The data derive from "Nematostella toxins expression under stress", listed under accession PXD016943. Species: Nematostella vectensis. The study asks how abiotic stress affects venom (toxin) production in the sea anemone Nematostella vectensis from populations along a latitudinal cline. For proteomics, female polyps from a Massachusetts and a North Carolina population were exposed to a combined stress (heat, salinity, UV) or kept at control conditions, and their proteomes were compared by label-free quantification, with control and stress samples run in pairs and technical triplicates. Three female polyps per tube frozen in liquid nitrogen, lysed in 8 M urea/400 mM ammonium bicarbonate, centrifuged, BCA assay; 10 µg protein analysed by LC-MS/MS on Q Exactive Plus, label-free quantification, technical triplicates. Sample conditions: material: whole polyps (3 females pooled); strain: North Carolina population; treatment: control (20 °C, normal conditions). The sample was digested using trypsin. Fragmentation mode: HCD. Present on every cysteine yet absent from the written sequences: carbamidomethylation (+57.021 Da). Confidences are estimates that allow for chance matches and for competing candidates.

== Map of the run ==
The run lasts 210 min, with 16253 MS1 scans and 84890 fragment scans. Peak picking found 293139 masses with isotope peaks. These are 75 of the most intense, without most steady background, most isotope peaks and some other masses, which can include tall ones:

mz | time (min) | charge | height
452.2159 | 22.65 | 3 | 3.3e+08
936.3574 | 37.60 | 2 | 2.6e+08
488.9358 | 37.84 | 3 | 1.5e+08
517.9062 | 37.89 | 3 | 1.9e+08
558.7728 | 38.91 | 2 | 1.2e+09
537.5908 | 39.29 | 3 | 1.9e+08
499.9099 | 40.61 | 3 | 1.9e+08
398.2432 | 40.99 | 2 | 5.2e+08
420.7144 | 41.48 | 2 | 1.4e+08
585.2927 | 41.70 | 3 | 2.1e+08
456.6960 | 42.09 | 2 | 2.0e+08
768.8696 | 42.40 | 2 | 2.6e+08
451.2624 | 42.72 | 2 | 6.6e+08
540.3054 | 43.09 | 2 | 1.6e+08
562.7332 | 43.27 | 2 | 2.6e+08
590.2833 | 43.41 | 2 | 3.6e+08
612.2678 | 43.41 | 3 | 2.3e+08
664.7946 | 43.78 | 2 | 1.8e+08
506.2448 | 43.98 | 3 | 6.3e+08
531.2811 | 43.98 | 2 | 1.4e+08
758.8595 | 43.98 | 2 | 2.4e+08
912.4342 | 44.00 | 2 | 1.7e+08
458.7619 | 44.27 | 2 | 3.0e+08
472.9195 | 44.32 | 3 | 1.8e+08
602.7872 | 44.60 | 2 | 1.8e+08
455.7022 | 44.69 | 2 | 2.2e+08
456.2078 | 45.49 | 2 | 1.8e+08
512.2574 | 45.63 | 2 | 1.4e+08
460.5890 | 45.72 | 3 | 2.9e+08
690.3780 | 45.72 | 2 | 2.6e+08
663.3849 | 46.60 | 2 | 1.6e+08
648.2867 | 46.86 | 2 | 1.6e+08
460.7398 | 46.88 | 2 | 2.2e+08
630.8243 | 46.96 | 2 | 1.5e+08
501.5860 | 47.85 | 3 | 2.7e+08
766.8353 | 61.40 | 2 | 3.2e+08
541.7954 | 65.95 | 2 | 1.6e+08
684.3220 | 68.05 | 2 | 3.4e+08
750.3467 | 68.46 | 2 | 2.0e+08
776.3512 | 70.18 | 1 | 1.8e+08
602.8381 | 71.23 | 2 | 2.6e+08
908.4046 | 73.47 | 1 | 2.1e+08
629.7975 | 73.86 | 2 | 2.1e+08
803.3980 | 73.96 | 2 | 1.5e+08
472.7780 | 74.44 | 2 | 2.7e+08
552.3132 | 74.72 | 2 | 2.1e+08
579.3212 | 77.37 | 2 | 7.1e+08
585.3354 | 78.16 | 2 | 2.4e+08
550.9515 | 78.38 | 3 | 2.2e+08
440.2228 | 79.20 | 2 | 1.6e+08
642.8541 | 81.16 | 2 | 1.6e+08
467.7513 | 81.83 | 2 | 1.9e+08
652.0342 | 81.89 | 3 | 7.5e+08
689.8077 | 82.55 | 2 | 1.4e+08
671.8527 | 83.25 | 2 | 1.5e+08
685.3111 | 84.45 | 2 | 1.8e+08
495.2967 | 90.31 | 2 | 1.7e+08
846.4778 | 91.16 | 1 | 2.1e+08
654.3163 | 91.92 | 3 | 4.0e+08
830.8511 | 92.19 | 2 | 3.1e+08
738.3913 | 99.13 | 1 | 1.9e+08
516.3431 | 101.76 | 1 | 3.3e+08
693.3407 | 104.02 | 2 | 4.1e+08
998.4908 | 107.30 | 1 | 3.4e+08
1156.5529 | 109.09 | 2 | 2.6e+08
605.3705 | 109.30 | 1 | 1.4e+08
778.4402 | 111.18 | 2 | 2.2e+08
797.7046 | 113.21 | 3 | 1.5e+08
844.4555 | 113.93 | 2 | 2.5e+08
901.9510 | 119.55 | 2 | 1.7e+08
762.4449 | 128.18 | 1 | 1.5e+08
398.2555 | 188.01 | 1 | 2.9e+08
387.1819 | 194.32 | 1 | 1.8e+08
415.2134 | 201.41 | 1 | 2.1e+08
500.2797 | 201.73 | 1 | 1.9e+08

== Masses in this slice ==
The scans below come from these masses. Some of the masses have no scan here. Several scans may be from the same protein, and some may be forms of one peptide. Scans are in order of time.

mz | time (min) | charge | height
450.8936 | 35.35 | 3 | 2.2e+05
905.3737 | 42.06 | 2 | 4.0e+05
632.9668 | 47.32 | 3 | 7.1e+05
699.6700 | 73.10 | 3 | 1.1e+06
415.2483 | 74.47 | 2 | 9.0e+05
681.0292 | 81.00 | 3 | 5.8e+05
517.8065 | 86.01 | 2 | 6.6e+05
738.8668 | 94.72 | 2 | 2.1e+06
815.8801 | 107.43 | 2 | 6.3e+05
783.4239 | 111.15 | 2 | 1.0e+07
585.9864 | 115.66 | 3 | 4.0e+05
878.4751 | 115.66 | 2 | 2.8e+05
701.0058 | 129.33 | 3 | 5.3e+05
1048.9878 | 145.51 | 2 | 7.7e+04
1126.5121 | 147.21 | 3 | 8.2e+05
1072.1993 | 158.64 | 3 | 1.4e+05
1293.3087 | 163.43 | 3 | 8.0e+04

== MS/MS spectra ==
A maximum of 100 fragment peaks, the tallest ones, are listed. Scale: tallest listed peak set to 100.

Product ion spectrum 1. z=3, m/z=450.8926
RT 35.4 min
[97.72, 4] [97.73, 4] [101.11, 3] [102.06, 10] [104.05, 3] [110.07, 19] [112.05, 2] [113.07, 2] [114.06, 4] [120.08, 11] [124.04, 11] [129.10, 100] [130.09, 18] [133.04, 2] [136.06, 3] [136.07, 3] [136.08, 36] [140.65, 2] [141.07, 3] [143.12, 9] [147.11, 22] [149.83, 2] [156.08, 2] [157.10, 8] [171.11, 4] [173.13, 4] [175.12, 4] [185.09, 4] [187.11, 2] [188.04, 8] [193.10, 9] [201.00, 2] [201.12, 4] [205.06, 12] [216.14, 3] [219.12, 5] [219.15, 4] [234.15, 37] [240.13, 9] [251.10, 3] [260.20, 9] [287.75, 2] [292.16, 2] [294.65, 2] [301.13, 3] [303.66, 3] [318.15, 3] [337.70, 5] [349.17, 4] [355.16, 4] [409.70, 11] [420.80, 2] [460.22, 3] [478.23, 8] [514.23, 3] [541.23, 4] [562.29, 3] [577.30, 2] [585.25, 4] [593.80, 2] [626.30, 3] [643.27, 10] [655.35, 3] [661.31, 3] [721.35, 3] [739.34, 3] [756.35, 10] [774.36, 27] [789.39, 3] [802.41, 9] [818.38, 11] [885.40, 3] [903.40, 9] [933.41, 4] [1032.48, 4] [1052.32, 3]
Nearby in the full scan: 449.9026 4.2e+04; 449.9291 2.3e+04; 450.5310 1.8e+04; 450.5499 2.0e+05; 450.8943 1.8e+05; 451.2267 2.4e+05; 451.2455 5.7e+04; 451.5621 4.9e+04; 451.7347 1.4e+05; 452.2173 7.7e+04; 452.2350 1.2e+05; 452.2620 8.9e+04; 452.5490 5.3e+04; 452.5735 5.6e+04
Interpreted peaks: 147.11: y1 +K, 234.15: y2 +S, 349.17: y3 +D, 562.29: y5 +NV, 774.36: y7 +PD, 903.40: y8 +E, 626.30: y11++ +GYK, 157.10: b2 +VG, 577.30: b5 +YKE, 130.09: y1-NH3, 216.14: y2-H2O, 756.35: y7-H2O, 129.10: a2, 292.16: a3, 478.23: internal GYKE, 541.23: internal PDNVD, 101.11: immonium K, 102.06: immonium E, 136.08: immonium Y
Sequence: VGYKEPDNVDSK
Estimated confidence: 0.99
Protein: DUF4604 domain-containing protein (NEMVEDRAFT_v1g207809, A7S707)

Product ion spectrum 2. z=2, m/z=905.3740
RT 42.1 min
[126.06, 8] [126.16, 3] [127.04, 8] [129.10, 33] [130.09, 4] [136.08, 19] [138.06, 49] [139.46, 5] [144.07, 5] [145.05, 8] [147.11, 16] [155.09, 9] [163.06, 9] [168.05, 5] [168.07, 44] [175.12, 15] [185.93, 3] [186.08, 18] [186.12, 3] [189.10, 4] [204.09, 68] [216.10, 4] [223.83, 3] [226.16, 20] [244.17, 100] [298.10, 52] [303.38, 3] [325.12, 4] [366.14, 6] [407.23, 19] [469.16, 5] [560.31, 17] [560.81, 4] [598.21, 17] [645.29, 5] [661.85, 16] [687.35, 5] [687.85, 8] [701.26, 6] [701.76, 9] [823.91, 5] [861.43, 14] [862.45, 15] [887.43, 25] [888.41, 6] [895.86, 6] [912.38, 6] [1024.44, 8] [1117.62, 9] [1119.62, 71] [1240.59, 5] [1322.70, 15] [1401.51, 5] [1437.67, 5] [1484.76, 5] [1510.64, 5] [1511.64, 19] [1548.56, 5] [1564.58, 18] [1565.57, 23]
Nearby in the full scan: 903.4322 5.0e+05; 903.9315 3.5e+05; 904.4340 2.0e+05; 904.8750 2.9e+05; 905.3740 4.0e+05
Interpreted peaks: 147.11: y1 +K, 244.17: y2 +P, 407.23: y3 +Y, 1510.64: y13, 298.10: b2 +HC, 469.16: b4 +GN, 598.21: b5 +E, 1401.51: b12, 701.26: b12++, 1564.58: b13 +Y, 129.10: y1-H2O, 130.09: y1-NH3, 226.16: y2-H2O, 895.86: p-NH3++, 136.08: immonium Y, 701.76: b12++ 13C, 1511.64: y13 13C, 1565.57: b13 13C
Sequence: HCGNEWGCTNNAYPK at M+2
Estimated confidence: 0.99
Protein: Uncharacterized protein (NEMVEDRAFT_v1g60477, A7RQP6)

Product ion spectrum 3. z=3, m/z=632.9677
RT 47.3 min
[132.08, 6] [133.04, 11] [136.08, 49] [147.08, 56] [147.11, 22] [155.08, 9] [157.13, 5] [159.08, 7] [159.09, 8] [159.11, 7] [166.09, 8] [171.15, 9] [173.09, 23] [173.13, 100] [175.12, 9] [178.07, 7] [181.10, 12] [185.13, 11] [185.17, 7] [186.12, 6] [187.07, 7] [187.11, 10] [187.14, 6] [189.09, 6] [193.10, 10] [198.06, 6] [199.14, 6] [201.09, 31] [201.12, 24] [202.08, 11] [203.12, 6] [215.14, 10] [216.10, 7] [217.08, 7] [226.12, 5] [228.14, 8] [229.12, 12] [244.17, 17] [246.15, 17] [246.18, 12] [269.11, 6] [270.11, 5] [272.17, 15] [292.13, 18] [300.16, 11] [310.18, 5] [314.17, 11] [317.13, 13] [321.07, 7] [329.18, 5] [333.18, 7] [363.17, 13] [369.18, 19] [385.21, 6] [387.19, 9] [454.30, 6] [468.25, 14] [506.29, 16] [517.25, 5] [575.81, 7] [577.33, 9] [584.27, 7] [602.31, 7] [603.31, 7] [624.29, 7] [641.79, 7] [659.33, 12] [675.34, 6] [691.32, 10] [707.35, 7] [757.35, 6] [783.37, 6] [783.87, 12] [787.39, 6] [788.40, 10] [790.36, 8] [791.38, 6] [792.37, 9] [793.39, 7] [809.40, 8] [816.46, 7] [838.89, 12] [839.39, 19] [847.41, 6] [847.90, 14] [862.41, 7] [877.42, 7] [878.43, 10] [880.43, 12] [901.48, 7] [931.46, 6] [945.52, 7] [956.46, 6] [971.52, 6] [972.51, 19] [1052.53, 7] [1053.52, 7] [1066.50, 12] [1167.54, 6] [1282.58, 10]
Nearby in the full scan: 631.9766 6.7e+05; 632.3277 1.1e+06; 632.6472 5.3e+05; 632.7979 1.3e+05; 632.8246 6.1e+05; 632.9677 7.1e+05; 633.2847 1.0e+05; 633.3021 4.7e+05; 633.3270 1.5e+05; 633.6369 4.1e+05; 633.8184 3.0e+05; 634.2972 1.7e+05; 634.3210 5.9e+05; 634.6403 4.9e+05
Interpreted peaks: 175.12: y1 +R, 272.17: y2 +P, 506.29: y4 +PH, 577.33: y5 +A, 793.39: y7 +SE, 880.43: y8 +S, 1066.50: y10 +GE, 1167.54: y11 +T, 584.27: y11++, 1282.58: y12 +D, 641.79: y12++, 691.32: y13++ +V, 792.37: y15++ +AM, 201.09: b2 +AE, 314.17: b3 +I, 385.21: b4 +A, 862.41: y8-H2O, 173.09: a2
Sequence: AEIAMVDTGESSEAPHPR
Estimated confidence: 0.99
Protein: V-type proton ATPase subunit a (NEMVEDRAFT_v1g234753, A7S1B9)

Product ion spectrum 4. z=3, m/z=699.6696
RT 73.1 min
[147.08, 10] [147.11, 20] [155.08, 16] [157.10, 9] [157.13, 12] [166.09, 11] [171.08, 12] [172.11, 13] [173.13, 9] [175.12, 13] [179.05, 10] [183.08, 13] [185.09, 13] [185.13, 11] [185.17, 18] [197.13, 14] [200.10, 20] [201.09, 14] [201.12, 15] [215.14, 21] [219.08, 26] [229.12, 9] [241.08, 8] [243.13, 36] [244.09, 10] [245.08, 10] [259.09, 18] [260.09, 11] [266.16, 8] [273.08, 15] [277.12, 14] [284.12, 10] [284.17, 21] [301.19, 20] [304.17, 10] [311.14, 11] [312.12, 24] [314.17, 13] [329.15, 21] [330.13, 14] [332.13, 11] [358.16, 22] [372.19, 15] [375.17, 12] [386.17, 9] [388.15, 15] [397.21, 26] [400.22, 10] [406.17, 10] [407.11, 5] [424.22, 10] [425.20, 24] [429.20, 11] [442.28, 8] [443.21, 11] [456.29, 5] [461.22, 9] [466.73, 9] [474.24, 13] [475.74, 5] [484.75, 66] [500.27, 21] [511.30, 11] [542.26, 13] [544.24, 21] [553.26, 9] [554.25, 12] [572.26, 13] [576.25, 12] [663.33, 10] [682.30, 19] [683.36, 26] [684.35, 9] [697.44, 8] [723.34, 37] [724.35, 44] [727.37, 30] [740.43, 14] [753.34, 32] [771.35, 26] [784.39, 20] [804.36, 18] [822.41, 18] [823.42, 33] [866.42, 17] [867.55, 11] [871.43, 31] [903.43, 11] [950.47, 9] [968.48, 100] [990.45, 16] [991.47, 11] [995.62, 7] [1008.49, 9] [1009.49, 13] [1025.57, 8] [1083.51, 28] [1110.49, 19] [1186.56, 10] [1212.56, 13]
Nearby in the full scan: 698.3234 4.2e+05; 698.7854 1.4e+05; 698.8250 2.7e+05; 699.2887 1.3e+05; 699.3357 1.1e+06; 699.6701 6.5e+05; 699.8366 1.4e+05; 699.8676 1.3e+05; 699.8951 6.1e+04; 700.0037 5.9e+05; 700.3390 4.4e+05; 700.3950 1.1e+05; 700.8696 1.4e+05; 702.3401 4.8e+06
Interpreted peaks: 147.11: y1 +K, 284.17: y2 +H, 511.30: y4 +QV, 683.36: y6 +GD, 784.39: y7 +T, 871.43: y8 +S, 968.48: y9 +P, 484.75: y9++, 1083.51: y10 +D, 542.26: y10++, 1212.56: y11 +E, 663.33: y12++ +L, 200.10: b2 +QA, 329.15: b3 +E, 771.35: b7, 266.16: y2-H2O, 950.47: y9-H2O, 475.74: y9-H2O++, 183.08: b2-NH3, 311.14: b3-H2O, 312.12: b3-NH3, 424.22: b4-H2O, 425.20: b4-NH3, 553.26: b5-H2O, 554.25: b5-NH3, 682.30: b6-H2O, 753.34: b7-H2O, 866.42: b8-H2O, 1110.49: b10-H2O, 172.11: a2, 314.17: internal AEI, 330.13: internal EEA, 358.16: internal LED, 429.20: internal ALED, 443.21: internal AEIE
Sequence: QAEIEEALEDPSTGDQVHK at M+1
Estimated confidence: 0.99
Protein: V-type proton ATPase subunit a (NEMVEDRAFT_v1g234753, A7S1B9)

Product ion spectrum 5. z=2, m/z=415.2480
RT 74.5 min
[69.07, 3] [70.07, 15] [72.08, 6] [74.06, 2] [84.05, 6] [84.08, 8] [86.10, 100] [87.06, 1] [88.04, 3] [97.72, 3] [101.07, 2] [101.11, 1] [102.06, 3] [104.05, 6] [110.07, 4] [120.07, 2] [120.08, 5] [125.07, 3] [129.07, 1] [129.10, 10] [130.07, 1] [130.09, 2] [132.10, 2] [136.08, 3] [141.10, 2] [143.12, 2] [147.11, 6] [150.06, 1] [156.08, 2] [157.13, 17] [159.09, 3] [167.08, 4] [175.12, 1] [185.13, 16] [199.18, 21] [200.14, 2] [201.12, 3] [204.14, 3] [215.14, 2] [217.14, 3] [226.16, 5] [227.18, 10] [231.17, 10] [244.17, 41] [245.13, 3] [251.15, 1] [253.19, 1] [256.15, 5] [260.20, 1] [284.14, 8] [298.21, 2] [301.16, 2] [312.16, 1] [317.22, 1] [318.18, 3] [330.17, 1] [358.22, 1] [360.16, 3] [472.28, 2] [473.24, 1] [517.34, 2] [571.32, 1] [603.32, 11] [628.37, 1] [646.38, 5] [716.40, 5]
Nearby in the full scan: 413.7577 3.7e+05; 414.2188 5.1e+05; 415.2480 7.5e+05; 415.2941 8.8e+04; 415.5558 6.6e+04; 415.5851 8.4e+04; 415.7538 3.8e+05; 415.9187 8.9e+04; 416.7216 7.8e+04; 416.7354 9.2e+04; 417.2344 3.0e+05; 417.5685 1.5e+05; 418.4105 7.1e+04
Interpreted peaks: 147.11: y1 +K, 244.17: y2 +P, 472.28: y4 +LD, 603.32: y5 +M, 716.40: y6 +L, 227.18: b2 +IL, 358.22: b3 +M, 129.10: y1-H2O, 130.09: y1-NH3, 226.16: y2-H2O, 199.18: a2, 217.14: internal LM-CO, 245.13: internal LM, 360.16: internal MLD, 473.24: internal LMLD, 70.07: immonium P, 84.08: immonium K-NH3, 86.10: immonium L/I, 88.04: immonium D, 101.11: immonium K, 104.05: immonium M
Sequence: ILMLDPK
Estimated confidence: 0.95
Protein: V-type proton ATPase subunit a (NEMVEDRAFT_v1g234753, A7S1B9)

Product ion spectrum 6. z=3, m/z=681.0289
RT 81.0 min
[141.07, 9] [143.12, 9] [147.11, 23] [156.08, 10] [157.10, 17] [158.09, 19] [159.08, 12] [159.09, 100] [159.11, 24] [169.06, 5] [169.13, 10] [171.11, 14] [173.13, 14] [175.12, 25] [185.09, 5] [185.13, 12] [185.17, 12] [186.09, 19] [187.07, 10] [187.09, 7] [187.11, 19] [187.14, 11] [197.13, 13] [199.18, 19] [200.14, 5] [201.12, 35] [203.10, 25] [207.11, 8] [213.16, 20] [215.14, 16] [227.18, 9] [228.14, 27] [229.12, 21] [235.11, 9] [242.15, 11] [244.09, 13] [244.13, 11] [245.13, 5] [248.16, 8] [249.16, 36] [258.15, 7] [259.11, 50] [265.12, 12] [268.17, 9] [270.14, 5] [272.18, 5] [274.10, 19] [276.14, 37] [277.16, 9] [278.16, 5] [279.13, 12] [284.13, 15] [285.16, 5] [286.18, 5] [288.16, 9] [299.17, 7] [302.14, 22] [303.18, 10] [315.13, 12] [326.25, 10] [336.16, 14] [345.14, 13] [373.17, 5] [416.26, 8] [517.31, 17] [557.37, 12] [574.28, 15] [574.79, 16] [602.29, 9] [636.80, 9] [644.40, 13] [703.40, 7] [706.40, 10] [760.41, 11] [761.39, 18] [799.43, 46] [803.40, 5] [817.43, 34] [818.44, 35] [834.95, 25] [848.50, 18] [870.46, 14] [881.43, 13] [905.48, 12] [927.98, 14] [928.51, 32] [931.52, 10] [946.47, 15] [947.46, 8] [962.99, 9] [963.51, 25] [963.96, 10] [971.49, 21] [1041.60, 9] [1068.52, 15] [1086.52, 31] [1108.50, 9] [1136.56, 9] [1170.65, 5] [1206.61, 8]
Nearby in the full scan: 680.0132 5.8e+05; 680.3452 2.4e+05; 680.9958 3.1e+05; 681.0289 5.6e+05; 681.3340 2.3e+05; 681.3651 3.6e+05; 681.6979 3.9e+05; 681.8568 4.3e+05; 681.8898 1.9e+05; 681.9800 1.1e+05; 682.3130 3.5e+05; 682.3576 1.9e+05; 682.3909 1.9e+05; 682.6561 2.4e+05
Interpreted peaks: 147.11: y1 +K, 1041.60: y9, 1170.65: y10 +E, 706.40: y12++ +IQ, 799.43: y14++ +GE, 834.95: y15++ +A, 870.46: y16++ +A, 927.98: y17++ +D, 971.49: y18++ +S, 187.11: b2 +VS, 302.14: b3 +D, 373.17: b4 +A, 258.15: y2-NH3, 962.99: y18-NH3++, 284.13: b3-H2O, 159.11: a2
Sequence: VSDAAGEIQEIGERPLTQK
Estimated confidence: 0.99
Protein: HP domain-containing protein (NEMVEDRAFT_v1g203827, A7RY13)
Likely interfering peptide: IYNSGEKDEALGGWTIQR/3 at m/z 679.68, with 175.12: y1, 277.16: b2, 303.18: y2, 416.26: y3, 517.31: y4, 760.41: y6, 817.43: y7

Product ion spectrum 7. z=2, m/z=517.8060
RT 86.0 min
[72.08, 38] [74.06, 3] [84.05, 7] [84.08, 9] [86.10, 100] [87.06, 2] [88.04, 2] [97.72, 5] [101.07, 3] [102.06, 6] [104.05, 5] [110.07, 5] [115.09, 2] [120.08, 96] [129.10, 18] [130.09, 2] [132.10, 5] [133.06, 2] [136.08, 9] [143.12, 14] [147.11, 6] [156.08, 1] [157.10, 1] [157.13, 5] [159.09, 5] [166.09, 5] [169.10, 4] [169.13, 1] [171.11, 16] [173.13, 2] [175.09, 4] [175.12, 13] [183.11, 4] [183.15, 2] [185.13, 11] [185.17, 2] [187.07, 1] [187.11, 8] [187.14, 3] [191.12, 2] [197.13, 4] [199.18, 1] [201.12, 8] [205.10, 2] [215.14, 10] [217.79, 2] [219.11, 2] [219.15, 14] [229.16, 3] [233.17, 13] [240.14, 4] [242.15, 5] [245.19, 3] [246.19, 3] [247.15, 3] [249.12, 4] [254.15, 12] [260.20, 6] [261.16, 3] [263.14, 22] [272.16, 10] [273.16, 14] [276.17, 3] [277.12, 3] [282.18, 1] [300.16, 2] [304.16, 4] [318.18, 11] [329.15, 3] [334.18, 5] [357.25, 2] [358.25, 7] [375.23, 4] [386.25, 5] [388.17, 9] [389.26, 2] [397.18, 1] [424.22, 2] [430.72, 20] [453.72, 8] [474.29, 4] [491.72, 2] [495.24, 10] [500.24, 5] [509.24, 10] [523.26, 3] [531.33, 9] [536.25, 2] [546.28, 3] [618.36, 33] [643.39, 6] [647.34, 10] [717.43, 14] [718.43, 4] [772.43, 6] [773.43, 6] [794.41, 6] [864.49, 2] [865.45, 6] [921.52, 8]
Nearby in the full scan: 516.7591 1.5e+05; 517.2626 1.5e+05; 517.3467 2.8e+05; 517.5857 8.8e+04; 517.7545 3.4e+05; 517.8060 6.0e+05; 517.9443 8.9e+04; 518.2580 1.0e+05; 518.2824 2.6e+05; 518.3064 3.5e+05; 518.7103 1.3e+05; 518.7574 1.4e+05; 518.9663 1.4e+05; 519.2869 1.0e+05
Interpreted peaks: 175.12: y1 +R, 375.23: y3 +IS, 531.33: y5 +GV, 618.36: y6 +S, 717.43: y7 +V, 864.49: y8 +F, 921.52: y9 +G, 171.11: b2 +LG, 318.18: b3 +F, 143.12: a2, 129.10: internal GV-CO, 157.10: internal GV, 169.10: internal VS-H2O, 173.13: internal IS-CO, 183.11: internal IS-H2O, 187.11: internal VS, 201.12: internal IS, 205.10: internal GF, 219.15: internal FV-CO, 247.15: internal FV, 304.16: internal GFV, 334.18: internal FVS, 72.08: immonium V, 86.10: immonium L/I, 120.08: immonium F
Sequence: LGFVSGVISR
Estimated confidence: 0.99
Protein: V-type proton ATPase subunit a (NEMVEDRAFT_v1g234753, A7S1B9)

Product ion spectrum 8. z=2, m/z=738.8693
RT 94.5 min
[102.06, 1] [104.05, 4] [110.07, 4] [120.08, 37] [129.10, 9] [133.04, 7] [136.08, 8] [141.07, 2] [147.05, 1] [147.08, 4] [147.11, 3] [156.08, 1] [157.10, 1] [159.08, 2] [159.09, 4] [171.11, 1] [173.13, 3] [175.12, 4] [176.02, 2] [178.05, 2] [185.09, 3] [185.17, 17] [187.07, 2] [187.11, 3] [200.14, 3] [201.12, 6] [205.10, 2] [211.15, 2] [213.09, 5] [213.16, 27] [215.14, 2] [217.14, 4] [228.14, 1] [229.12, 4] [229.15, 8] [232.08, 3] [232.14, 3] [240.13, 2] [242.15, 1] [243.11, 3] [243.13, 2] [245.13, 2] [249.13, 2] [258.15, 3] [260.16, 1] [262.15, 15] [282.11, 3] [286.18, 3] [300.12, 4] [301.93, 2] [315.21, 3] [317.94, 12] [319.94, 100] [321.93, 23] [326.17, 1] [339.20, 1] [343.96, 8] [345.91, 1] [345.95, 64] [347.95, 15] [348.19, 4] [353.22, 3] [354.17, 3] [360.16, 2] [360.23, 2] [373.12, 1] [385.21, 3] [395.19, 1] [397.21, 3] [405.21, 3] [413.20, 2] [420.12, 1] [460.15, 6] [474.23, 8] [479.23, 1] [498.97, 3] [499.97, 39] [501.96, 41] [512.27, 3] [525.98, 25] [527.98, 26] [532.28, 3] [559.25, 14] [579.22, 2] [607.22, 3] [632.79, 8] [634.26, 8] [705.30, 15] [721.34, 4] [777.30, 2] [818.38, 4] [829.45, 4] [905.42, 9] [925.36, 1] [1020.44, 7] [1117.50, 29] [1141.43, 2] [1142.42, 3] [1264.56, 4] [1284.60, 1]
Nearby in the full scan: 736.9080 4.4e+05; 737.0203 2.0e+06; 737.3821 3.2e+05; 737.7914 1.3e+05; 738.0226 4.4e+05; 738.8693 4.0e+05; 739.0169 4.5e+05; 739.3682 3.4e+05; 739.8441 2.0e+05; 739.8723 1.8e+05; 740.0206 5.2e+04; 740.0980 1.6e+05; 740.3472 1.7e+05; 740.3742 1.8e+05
Interpreted peaks: 175.12: y1 +R, 262.15: y2 +S, 474.23: y4 +PD, 634.26: y5 +C, 705.30: y6 +A, 818.38: y7 +I, 905.42: y8 +S, 1020.44: y9 +D, 1117.50: y10 +P, 559.25: y10++, 1264.56: y11 +F, 632.79: y11++, 213.16: b2 +VL, 360.23: b3 +F, 360.16: y3-NH3, 1284.60: b12-H2O, 185.17: a2, 282.11: internal PDS-H2O, 300.12: internal PDS, 373.12: internal CPD, 413.20: internal PDSI, 460.15: internal CPDS, 120.08: immonium F, 133.04: immonium C(cam)
Sequence: VLFPDSIACPDSR
Estimated confidence: 0.99
Protein: Uncharacterized protein (NEMVEDRAFT_v1g60477, A7RQP6)

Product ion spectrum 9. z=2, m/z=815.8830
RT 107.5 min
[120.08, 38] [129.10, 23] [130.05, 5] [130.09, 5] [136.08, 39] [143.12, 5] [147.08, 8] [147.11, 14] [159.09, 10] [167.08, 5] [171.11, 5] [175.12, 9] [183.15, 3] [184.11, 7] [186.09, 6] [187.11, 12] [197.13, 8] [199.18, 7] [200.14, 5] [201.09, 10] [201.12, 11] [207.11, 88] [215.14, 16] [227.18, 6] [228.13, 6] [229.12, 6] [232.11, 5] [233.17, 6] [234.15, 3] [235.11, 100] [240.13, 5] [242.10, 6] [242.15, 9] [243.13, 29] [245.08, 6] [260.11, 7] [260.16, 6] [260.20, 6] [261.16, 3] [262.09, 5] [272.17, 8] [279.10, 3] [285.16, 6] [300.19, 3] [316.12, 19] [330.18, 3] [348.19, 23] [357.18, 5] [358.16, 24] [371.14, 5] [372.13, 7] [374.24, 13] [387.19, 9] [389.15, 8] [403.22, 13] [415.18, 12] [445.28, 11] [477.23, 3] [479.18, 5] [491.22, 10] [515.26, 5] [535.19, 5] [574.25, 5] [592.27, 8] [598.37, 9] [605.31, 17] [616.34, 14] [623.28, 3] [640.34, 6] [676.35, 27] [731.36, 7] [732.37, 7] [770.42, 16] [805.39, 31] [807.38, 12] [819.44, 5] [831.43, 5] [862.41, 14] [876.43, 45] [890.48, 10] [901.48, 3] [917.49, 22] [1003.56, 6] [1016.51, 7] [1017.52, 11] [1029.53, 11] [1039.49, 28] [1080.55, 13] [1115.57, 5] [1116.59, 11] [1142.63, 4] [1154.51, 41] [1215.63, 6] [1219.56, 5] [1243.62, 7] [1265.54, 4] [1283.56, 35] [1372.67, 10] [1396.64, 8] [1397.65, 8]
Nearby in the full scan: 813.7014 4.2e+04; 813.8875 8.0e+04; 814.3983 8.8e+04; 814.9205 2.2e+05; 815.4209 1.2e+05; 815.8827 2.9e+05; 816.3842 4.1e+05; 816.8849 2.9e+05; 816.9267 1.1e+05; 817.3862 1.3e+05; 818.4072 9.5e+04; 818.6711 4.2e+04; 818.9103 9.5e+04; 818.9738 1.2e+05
Interpreted peaks: 147.11: y1 +K, 260.20: y2 +L, 374.24: y3 +N, 445.28: y4 +A, 605.31: y5 +C, 676.35: y6 +A, 805.39: y7 +E, 876.43: y8 +A, 1039.49: y9 +Y, 1154.51: y10 +D, 1283.56: y11 +E, 1396.64: y12 +L, 235.11: b2 +SF, 348.19: b3 +L, 477.23: b4 +E, 592.27: b5 +D, 129.10: y1-H2O, 130.09: y1-NH3, 1265.54: y11-H2O, 330.18: b3-H2O, 574.25: b5-H2O, 207.11: a2, 186.09: internal AN, 200.14: internal NL-CO, 201.09: internal AE, 215.14: internal LE-CO, 228.13: internal NL, 233.17: internal FL-CO, 243.13: internal LE, 245.08: internal ED, 261.16: internal FL, 279.10: internal DY, 358.16: internal LED, 479.18: internal EDYA, 120.08: immonium F, 136.08: immonium Y, 1397.65: y12 13C
Sequence: SFLEDYAEACANLK
Estimated confidence: 0.99
Protein: CS domain-containing protein (NEMVEDRAFT_v1g245344, A7SHP9)

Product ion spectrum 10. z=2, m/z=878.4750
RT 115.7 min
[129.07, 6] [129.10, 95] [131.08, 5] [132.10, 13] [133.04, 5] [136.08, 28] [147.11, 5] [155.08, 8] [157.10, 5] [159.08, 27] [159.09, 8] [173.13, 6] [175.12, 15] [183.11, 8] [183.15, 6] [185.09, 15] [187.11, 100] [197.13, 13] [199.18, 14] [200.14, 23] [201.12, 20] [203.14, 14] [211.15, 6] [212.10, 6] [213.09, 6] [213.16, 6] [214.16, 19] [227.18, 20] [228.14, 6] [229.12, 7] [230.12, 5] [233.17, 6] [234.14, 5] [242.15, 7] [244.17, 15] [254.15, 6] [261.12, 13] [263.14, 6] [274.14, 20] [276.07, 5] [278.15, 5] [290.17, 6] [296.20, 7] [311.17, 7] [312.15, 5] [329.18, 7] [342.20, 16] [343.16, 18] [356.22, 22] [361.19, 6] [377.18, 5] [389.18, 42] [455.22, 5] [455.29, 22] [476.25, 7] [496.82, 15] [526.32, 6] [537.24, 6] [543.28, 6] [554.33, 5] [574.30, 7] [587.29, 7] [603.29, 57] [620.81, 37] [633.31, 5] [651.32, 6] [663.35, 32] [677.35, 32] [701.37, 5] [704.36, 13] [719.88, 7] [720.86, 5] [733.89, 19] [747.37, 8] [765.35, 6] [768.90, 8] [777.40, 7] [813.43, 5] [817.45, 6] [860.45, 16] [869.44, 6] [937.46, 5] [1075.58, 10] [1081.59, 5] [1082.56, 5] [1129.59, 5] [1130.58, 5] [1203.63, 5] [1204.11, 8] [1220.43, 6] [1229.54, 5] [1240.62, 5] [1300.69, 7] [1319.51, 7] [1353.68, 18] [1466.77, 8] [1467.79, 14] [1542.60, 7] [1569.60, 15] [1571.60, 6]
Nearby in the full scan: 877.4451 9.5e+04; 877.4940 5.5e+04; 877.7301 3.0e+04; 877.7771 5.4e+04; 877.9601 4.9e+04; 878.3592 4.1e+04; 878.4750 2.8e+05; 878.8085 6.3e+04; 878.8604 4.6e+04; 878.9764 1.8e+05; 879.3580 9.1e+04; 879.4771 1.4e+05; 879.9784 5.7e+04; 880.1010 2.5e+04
Interpreted peaks: 132.10: y1 +L, 203.14: y2 +A, 290.17: y3 +S, 200.14: b2 +AK, 329.18: b3 +E, 476.25: b4 +F, 704.36: b6 +LD, 817.45: b7 +L, 620.81: b11++, 1353.68: b12 +L, 677.35: b12++, 1466.77: b13 +I, 733.89: b13++, 777.40: b14++ +S, 183.11: b2-NH3, 311.17: b3-H2O, 312.15: b3-NH3, 768.90: b14-NH3++
Sequence: AKEFLDLGHNDLISAL
Estimated confidence: 0.99
Protein: CS domain-containing protein (NEMVEDRAFT_v1g245344, A7SHP9)

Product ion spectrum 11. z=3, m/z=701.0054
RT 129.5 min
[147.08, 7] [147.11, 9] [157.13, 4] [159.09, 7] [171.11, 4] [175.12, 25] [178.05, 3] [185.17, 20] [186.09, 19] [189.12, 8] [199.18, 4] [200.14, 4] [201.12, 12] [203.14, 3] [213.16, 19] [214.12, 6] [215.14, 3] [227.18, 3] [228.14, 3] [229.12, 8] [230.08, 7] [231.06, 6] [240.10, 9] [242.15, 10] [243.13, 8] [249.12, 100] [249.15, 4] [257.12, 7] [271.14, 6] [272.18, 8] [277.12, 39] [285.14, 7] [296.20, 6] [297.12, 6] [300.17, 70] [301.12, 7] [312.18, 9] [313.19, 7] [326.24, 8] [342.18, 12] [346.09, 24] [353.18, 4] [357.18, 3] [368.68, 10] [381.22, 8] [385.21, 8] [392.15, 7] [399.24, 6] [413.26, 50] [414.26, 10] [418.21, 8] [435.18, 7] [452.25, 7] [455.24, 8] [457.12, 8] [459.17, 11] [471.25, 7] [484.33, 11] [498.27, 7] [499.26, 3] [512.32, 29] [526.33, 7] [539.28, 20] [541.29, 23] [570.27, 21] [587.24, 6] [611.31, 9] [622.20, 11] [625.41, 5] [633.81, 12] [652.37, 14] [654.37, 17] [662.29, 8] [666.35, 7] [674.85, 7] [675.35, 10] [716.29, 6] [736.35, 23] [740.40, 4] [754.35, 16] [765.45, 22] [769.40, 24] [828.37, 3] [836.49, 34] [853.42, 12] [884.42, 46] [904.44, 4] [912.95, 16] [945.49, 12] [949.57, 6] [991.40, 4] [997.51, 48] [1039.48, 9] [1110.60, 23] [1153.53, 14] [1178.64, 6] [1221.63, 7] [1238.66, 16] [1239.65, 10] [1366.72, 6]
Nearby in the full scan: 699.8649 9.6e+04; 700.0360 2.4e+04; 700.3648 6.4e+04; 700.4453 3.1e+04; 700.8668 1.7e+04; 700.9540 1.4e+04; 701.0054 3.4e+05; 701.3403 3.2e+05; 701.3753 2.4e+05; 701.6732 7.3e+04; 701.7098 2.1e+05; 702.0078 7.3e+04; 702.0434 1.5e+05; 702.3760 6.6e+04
Interpreted peaks: 175.12: y1 +R, 312.18: y2 +H, 541.29: y4 +QT, 271.14: y4++, 654.37: y5 +I, 769.40: y6 +D, 385.21: y6++, 884.42: y7 +D, 997.51: y8 +L, 499.26: y8++, 1110.60: y9 +L, 1238.66: y10 +Q, 1366.72: y11 +Q, 740.40: y12++ +L, 912.95: y15++ +DDD, 277.12: b2 +FE, 392.15: b3 +D, 622.20: b5 +DD, 991.40: b8 +LQQ, 1221.63: y10-NH3, 611.31: y10-NH3++, 674.85: y11-H2O++, 675.35: y11-NH3++, 904.44: y15-NH3++, 249.12: a2, 346.09: internal DDD, 357.18: internal DLQ, 459.17: internal DDDL
Sequence: FEDDDLQQLLDDIQTHR
Estimated confidence: 0.99
Protein: DNA-directed RNA polymerase II subunit RPB4 (NEMVEDRAFT_v1g166819, A7S5W7)

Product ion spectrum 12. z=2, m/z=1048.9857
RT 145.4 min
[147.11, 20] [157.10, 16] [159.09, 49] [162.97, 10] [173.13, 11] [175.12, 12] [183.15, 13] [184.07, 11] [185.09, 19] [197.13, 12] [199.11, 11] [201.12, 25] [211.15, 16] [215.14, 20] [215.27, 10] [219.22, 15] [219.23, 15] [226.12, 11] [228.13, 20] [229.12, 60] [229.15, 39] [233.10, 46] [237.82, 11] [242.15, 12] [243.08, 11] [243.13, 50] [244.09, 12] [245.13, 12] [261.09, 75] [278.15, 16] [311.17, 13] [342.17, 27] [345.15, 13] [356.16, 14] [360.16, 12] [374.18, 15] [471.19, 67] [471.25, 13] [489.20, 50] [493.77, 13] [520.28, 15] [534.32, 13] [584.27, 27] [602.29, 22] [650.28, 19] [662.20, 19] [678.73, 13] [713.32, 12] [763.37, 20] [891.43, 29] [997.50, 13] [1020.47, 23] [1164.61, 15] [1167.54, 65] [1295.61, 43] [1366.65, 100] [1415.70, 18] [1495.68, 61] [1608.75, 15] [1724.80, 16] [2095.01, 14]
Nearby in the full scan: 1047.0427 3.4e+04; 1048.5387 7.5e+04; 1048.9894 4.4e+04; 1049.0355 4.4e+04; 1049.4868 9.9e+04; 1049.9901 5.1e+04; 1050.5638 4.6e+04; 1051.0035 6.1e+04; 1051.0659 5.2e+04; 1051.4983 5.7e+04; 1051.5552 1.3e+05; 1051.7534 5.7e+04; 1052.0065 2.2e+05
Interpreted peaks: 147.11: y1 +K, 278.15: y2 +M, 650.28: y5 +ENE, 763.37: y6 +L, 891.43: y7 +Q, 1020.47: y8 +E, 1167.54: y9 +F, 584.27: y9++, 1295.61: y10 +Q, 1366.65: y11 +A, 1495.68: y12 +E, 1608.75: y13 +L, 261.09: b2 +EM, 374.18: b3 +I, 489.20: b4 +D, 602.29: b5 +L, 243.08: b2-H2O, 356.16: b3-H2O, 471.19: b4-H2O, 713.32: b6-H2O, 233.10: a2, 201.12: internal ID-CO, 215.14: internal LE-CO, 229.12: internal ID, 242.15: internal QL, 243.13: internal LE, 244.09: internal EN, 245.13: internal MI, 360.16: internal MID
Sequence: EMIDLEAQFEQLENEMK
Estimated confidence: 0.99
Protein: V-type proton ATPase subunit a (NEMVEDRAFT_v1g234753, A7S1B9)

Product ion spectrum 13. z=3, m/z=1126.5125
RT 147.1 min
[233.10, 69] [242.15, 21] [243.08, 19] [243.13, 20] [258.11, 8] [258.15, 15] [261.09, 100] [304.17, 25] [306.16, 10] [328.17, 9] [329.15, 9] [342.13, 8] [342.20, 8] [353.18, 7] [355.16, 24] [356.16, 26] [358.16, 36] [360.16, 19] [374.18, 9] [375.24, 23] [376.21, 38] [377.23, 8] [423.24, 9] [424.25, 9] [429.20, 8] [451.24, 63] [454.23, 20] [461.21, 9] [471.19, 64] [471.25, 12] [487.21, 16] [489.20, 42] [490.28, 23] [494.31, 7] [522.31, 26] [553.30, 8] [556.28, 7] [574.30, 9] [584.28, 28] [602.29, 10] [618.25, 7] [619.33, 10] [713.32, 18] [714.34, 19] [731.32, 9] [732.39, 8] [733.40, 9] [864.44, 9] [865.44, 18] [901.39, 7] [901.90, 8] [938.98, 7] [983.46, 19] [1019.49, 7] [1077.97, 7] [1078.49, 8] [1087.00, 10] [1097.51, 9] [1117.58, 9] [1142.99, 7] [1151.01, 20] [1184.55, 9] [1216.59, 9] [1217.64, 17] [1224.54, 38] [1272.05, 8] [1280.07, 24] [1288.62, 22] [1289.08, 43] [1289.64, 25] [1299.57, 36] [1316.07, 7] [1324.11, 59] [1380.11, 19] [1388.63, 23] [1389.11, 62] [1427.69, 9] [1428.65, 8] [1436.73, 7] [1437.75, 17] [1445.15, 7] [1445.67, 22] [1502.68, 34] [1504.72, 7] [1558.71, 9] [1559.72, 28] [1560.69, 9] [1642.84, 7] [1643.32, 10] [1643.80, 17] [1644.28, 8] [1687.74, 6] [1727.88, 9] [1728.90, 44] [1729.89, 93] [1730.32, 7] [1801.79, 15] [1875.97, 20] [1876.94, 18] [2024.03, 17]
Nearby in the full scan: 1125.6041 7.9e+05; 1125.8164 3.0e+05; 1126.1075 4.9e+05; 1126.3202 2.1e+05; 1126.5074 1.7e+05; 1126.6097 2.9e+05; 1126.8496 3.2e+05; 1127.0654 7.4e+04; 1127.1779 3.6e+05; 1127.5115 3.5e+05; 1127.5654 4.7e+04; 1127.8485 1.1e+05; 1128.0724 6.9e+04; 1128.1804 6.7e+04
Relative to scan 12, this peptide measures about 1280.56 Da heavier. Shared peaks include scan 12's b2, b3, b4 and b5. Shifted by that mass, divided by the ion's charge: that scan's y1 to 1427.69 (y12 here), y2 to 1558.71 (y13 here), y9++ to 1224.54 (y20++ here).
Interpreted peaks: 306.16: y2 +MR, 490.28: y4 +AL, 619.33: y5 +E, 983.46: y8 +SNY, 1097.51: y9 +N, 1184.55: y10 +S, 1299.57: y11 +D, 1427.69: y12 +K, 714.34: y12++, 1558.71: y13 +M, 1687.74: y14 +E, 1801.79: y15 +N, 901.39: y15++, 1151.01: y19++, 1224.54: y20++ +F, 1324.11: y22++ +AQ, 1388.63: y23++ +E, 1445.15: y24++ +L, 1502.68: y25++ +D, 261.09: b2 +EM, 374.18: b3 +I, 489.20: b4 +D, 602.29: b5 +L, 731.32: b6 +E, 1380.11: b23++, 1077.97: y18-NH3++, 1280.07: y21-NH3++, 243.08: b2-H2O, 356.16: b3-H2O, 471.19: b4-H2O, 584.28: b5-H2O, 713.32: b6-H2O, 1559.72: b13-NH3, 233.10: a2, 461.21: a4, 574.30: a5, 242.15: internal QL, 243.13: internal LE, 258.11: internal EQ, 329.15: internal EAQ, 342.20: internal IDL, 358.16: internal DLE, 360.16: internal MID, 429.20: internal DLEA, 471.25: internal IDLE
Sequence: EMIDLEAQFEQLENEMKDSNSNYEALMR
Estimated confidence: 0.99
Protein: V-type proton ATPase subunit a (NEMVEDRAFT_v1g234753, A7S1B9)
Likely interfering peptide: VKFFPEDVAEELIQEVTQK/2 at m/z 1125.10, with 375.24: b3, 522.31: b4, 732.39: y6, 1727.88: y15

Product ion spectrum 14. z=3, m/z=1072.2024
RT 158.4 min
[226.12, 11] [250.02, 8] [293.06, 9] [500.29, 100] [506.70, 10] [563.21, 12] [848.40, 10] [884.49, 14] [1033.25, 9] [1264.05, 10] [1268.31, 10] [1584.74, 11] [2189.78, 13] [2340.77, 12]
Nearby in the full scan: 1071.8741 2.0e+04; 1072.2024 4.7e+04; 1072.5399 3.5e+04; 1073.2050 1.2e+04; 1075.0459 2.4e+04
Interpreted peaks: 500.29: y4, 884.49: y8, 226.12: internal PQ
Sequence: TLGCTSLDAPDDAEALWVESVVGDVLPQQK at M+1
Estimated confidence: 0.60
Protein: CS domain-containing protein (NEMVEDRAFT_v1g245344, A7SHP9), if the peptide is right

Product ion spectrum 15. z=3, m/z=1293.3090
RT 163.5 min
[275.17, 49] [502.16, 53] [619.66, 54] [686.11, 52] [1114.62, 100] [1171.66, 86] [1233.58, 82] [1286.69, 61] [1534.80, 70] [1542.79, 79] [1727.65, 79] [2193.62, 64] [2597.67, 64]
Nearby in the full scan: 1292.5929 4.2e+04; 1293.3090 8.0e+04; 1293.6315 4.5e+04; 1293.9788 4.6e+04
Interpreted peaks: 275.17: y2 +QK, 1114.62: y10, 1171.66: y11 +G, 1286.69: y12 +D, 1534.80: y14 +TF, 1233.58: b12, 1542.79: b15 +PVL, 502.16: internal PDEC
Sequence: GSPPIIDGDFYAPVLPDECIWTFDGPGVLQMTLQK at M+1
Estimated confidence: 0.60
Protein: CS domain-containing protein (NEMVEDRAFT_v1g245344, A7SHP9), if the peptide is right

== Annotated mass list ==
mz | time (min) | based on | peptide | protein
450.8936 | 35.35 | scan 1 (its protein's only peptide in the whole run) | VGYKEPDNVDSK | DUF4604 domain-containing protein (A7S707) (rests on one peptide)
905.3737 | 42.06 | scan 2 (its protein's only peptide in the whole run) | HCGNEWGCTNNAYPK at M+2 | Uncharacterized protein (A7RQP6) (rests on one peptide)
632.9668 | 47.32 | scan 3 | AEIAMVDTGESSEAPHPR | V-type proton ATPase subunit a (A7S1B9)
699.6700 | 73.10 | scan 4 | QAEIEEALEDPSTGDQVHK at M+1 | V-type proton ATPase subunit a (A7S1B9)
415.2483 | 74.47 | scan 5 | ILMLDPK | V-type proton ATPase subunit a (A7S1B9)
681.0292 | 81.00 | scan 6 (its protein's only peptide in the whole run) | VSDAAGEIQEIGERPLTQK | HP domain-containing protein (A7RY13) (rests on one peptide)
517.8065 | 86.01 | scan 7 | LGFVSGVISR | V-type proton ATPase subunit a (A7S1B9)
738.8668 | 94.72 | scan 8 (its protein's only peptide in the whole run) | VLFPDSIACPDSR | Uncharacterized protein (A7RQP6) (rests on one peptide)
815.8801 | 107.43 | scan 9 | SFLEDYAEACANLK | CS domain-containing protein (A7SHP9)
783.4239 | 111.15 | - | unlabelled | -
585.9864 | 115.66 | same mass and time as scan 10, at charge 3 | AKEFLDLGHNDLISAL | CS domain-containing protein (A7SHP9)
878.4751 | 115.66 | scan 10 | AKEFLDLGHNDLISAL | CS domain-containing protein (A7SHP9)
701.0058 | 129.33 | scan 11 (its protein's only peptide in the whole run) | FEDDDLQQLLDDIQTHR | DNA-directed RNA polymerase II subunit RPB4 (A7S5W7) (rests on one peptide)
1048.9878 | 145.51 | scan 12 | EMIDLEAQFEQLENEMK | V-type proton ATPase subunit a (A7S1B9)
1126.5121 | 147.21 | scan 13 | EMIDLEAQFEQLENEMKDSNSNYEALMR | V-type proton ATPase subunit a (A7S1B9)
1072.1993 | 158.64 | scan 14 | TLGCTSLDAPDDAEALWVESVVGDVLPQQK at M+1 (uncertain) | CS domain-containing protein (A7SHP9), if the peptide is right
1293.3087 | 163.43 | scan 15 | GSPPIIDGDFYAPVLPDECIWTFDGPGVLQMTLQK at M+1 (uncertain) | CS domain-containing protein (A7SHP9), if the peptide is right

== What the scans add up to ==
- Scans 2 and 8: 2 peptides of Uncharacterized protein (NEMVEDRAFT_v1g60477, A7RQP6). These scans cover residues 273-285 and 290-304 of its 507 residues.
- Scans 3, 4, 5, 7, 12 and 13: 6 peptides of V-type proton ATPase subunit a (NEMVEDRAFT_v1g234753, A7S1B9). These scans cover residues 75-120, 177-186, 208-226 and 510-516 of its 843 residues.
- Scans 9 and 10: 2 peptides of CS domain-containing protein (NEMVEDRAFT_v1g245344, A7SHP9). These scans cover residues 142-157 and 455-468 of its 815 residues. Scans 14 and 15 may belong here too.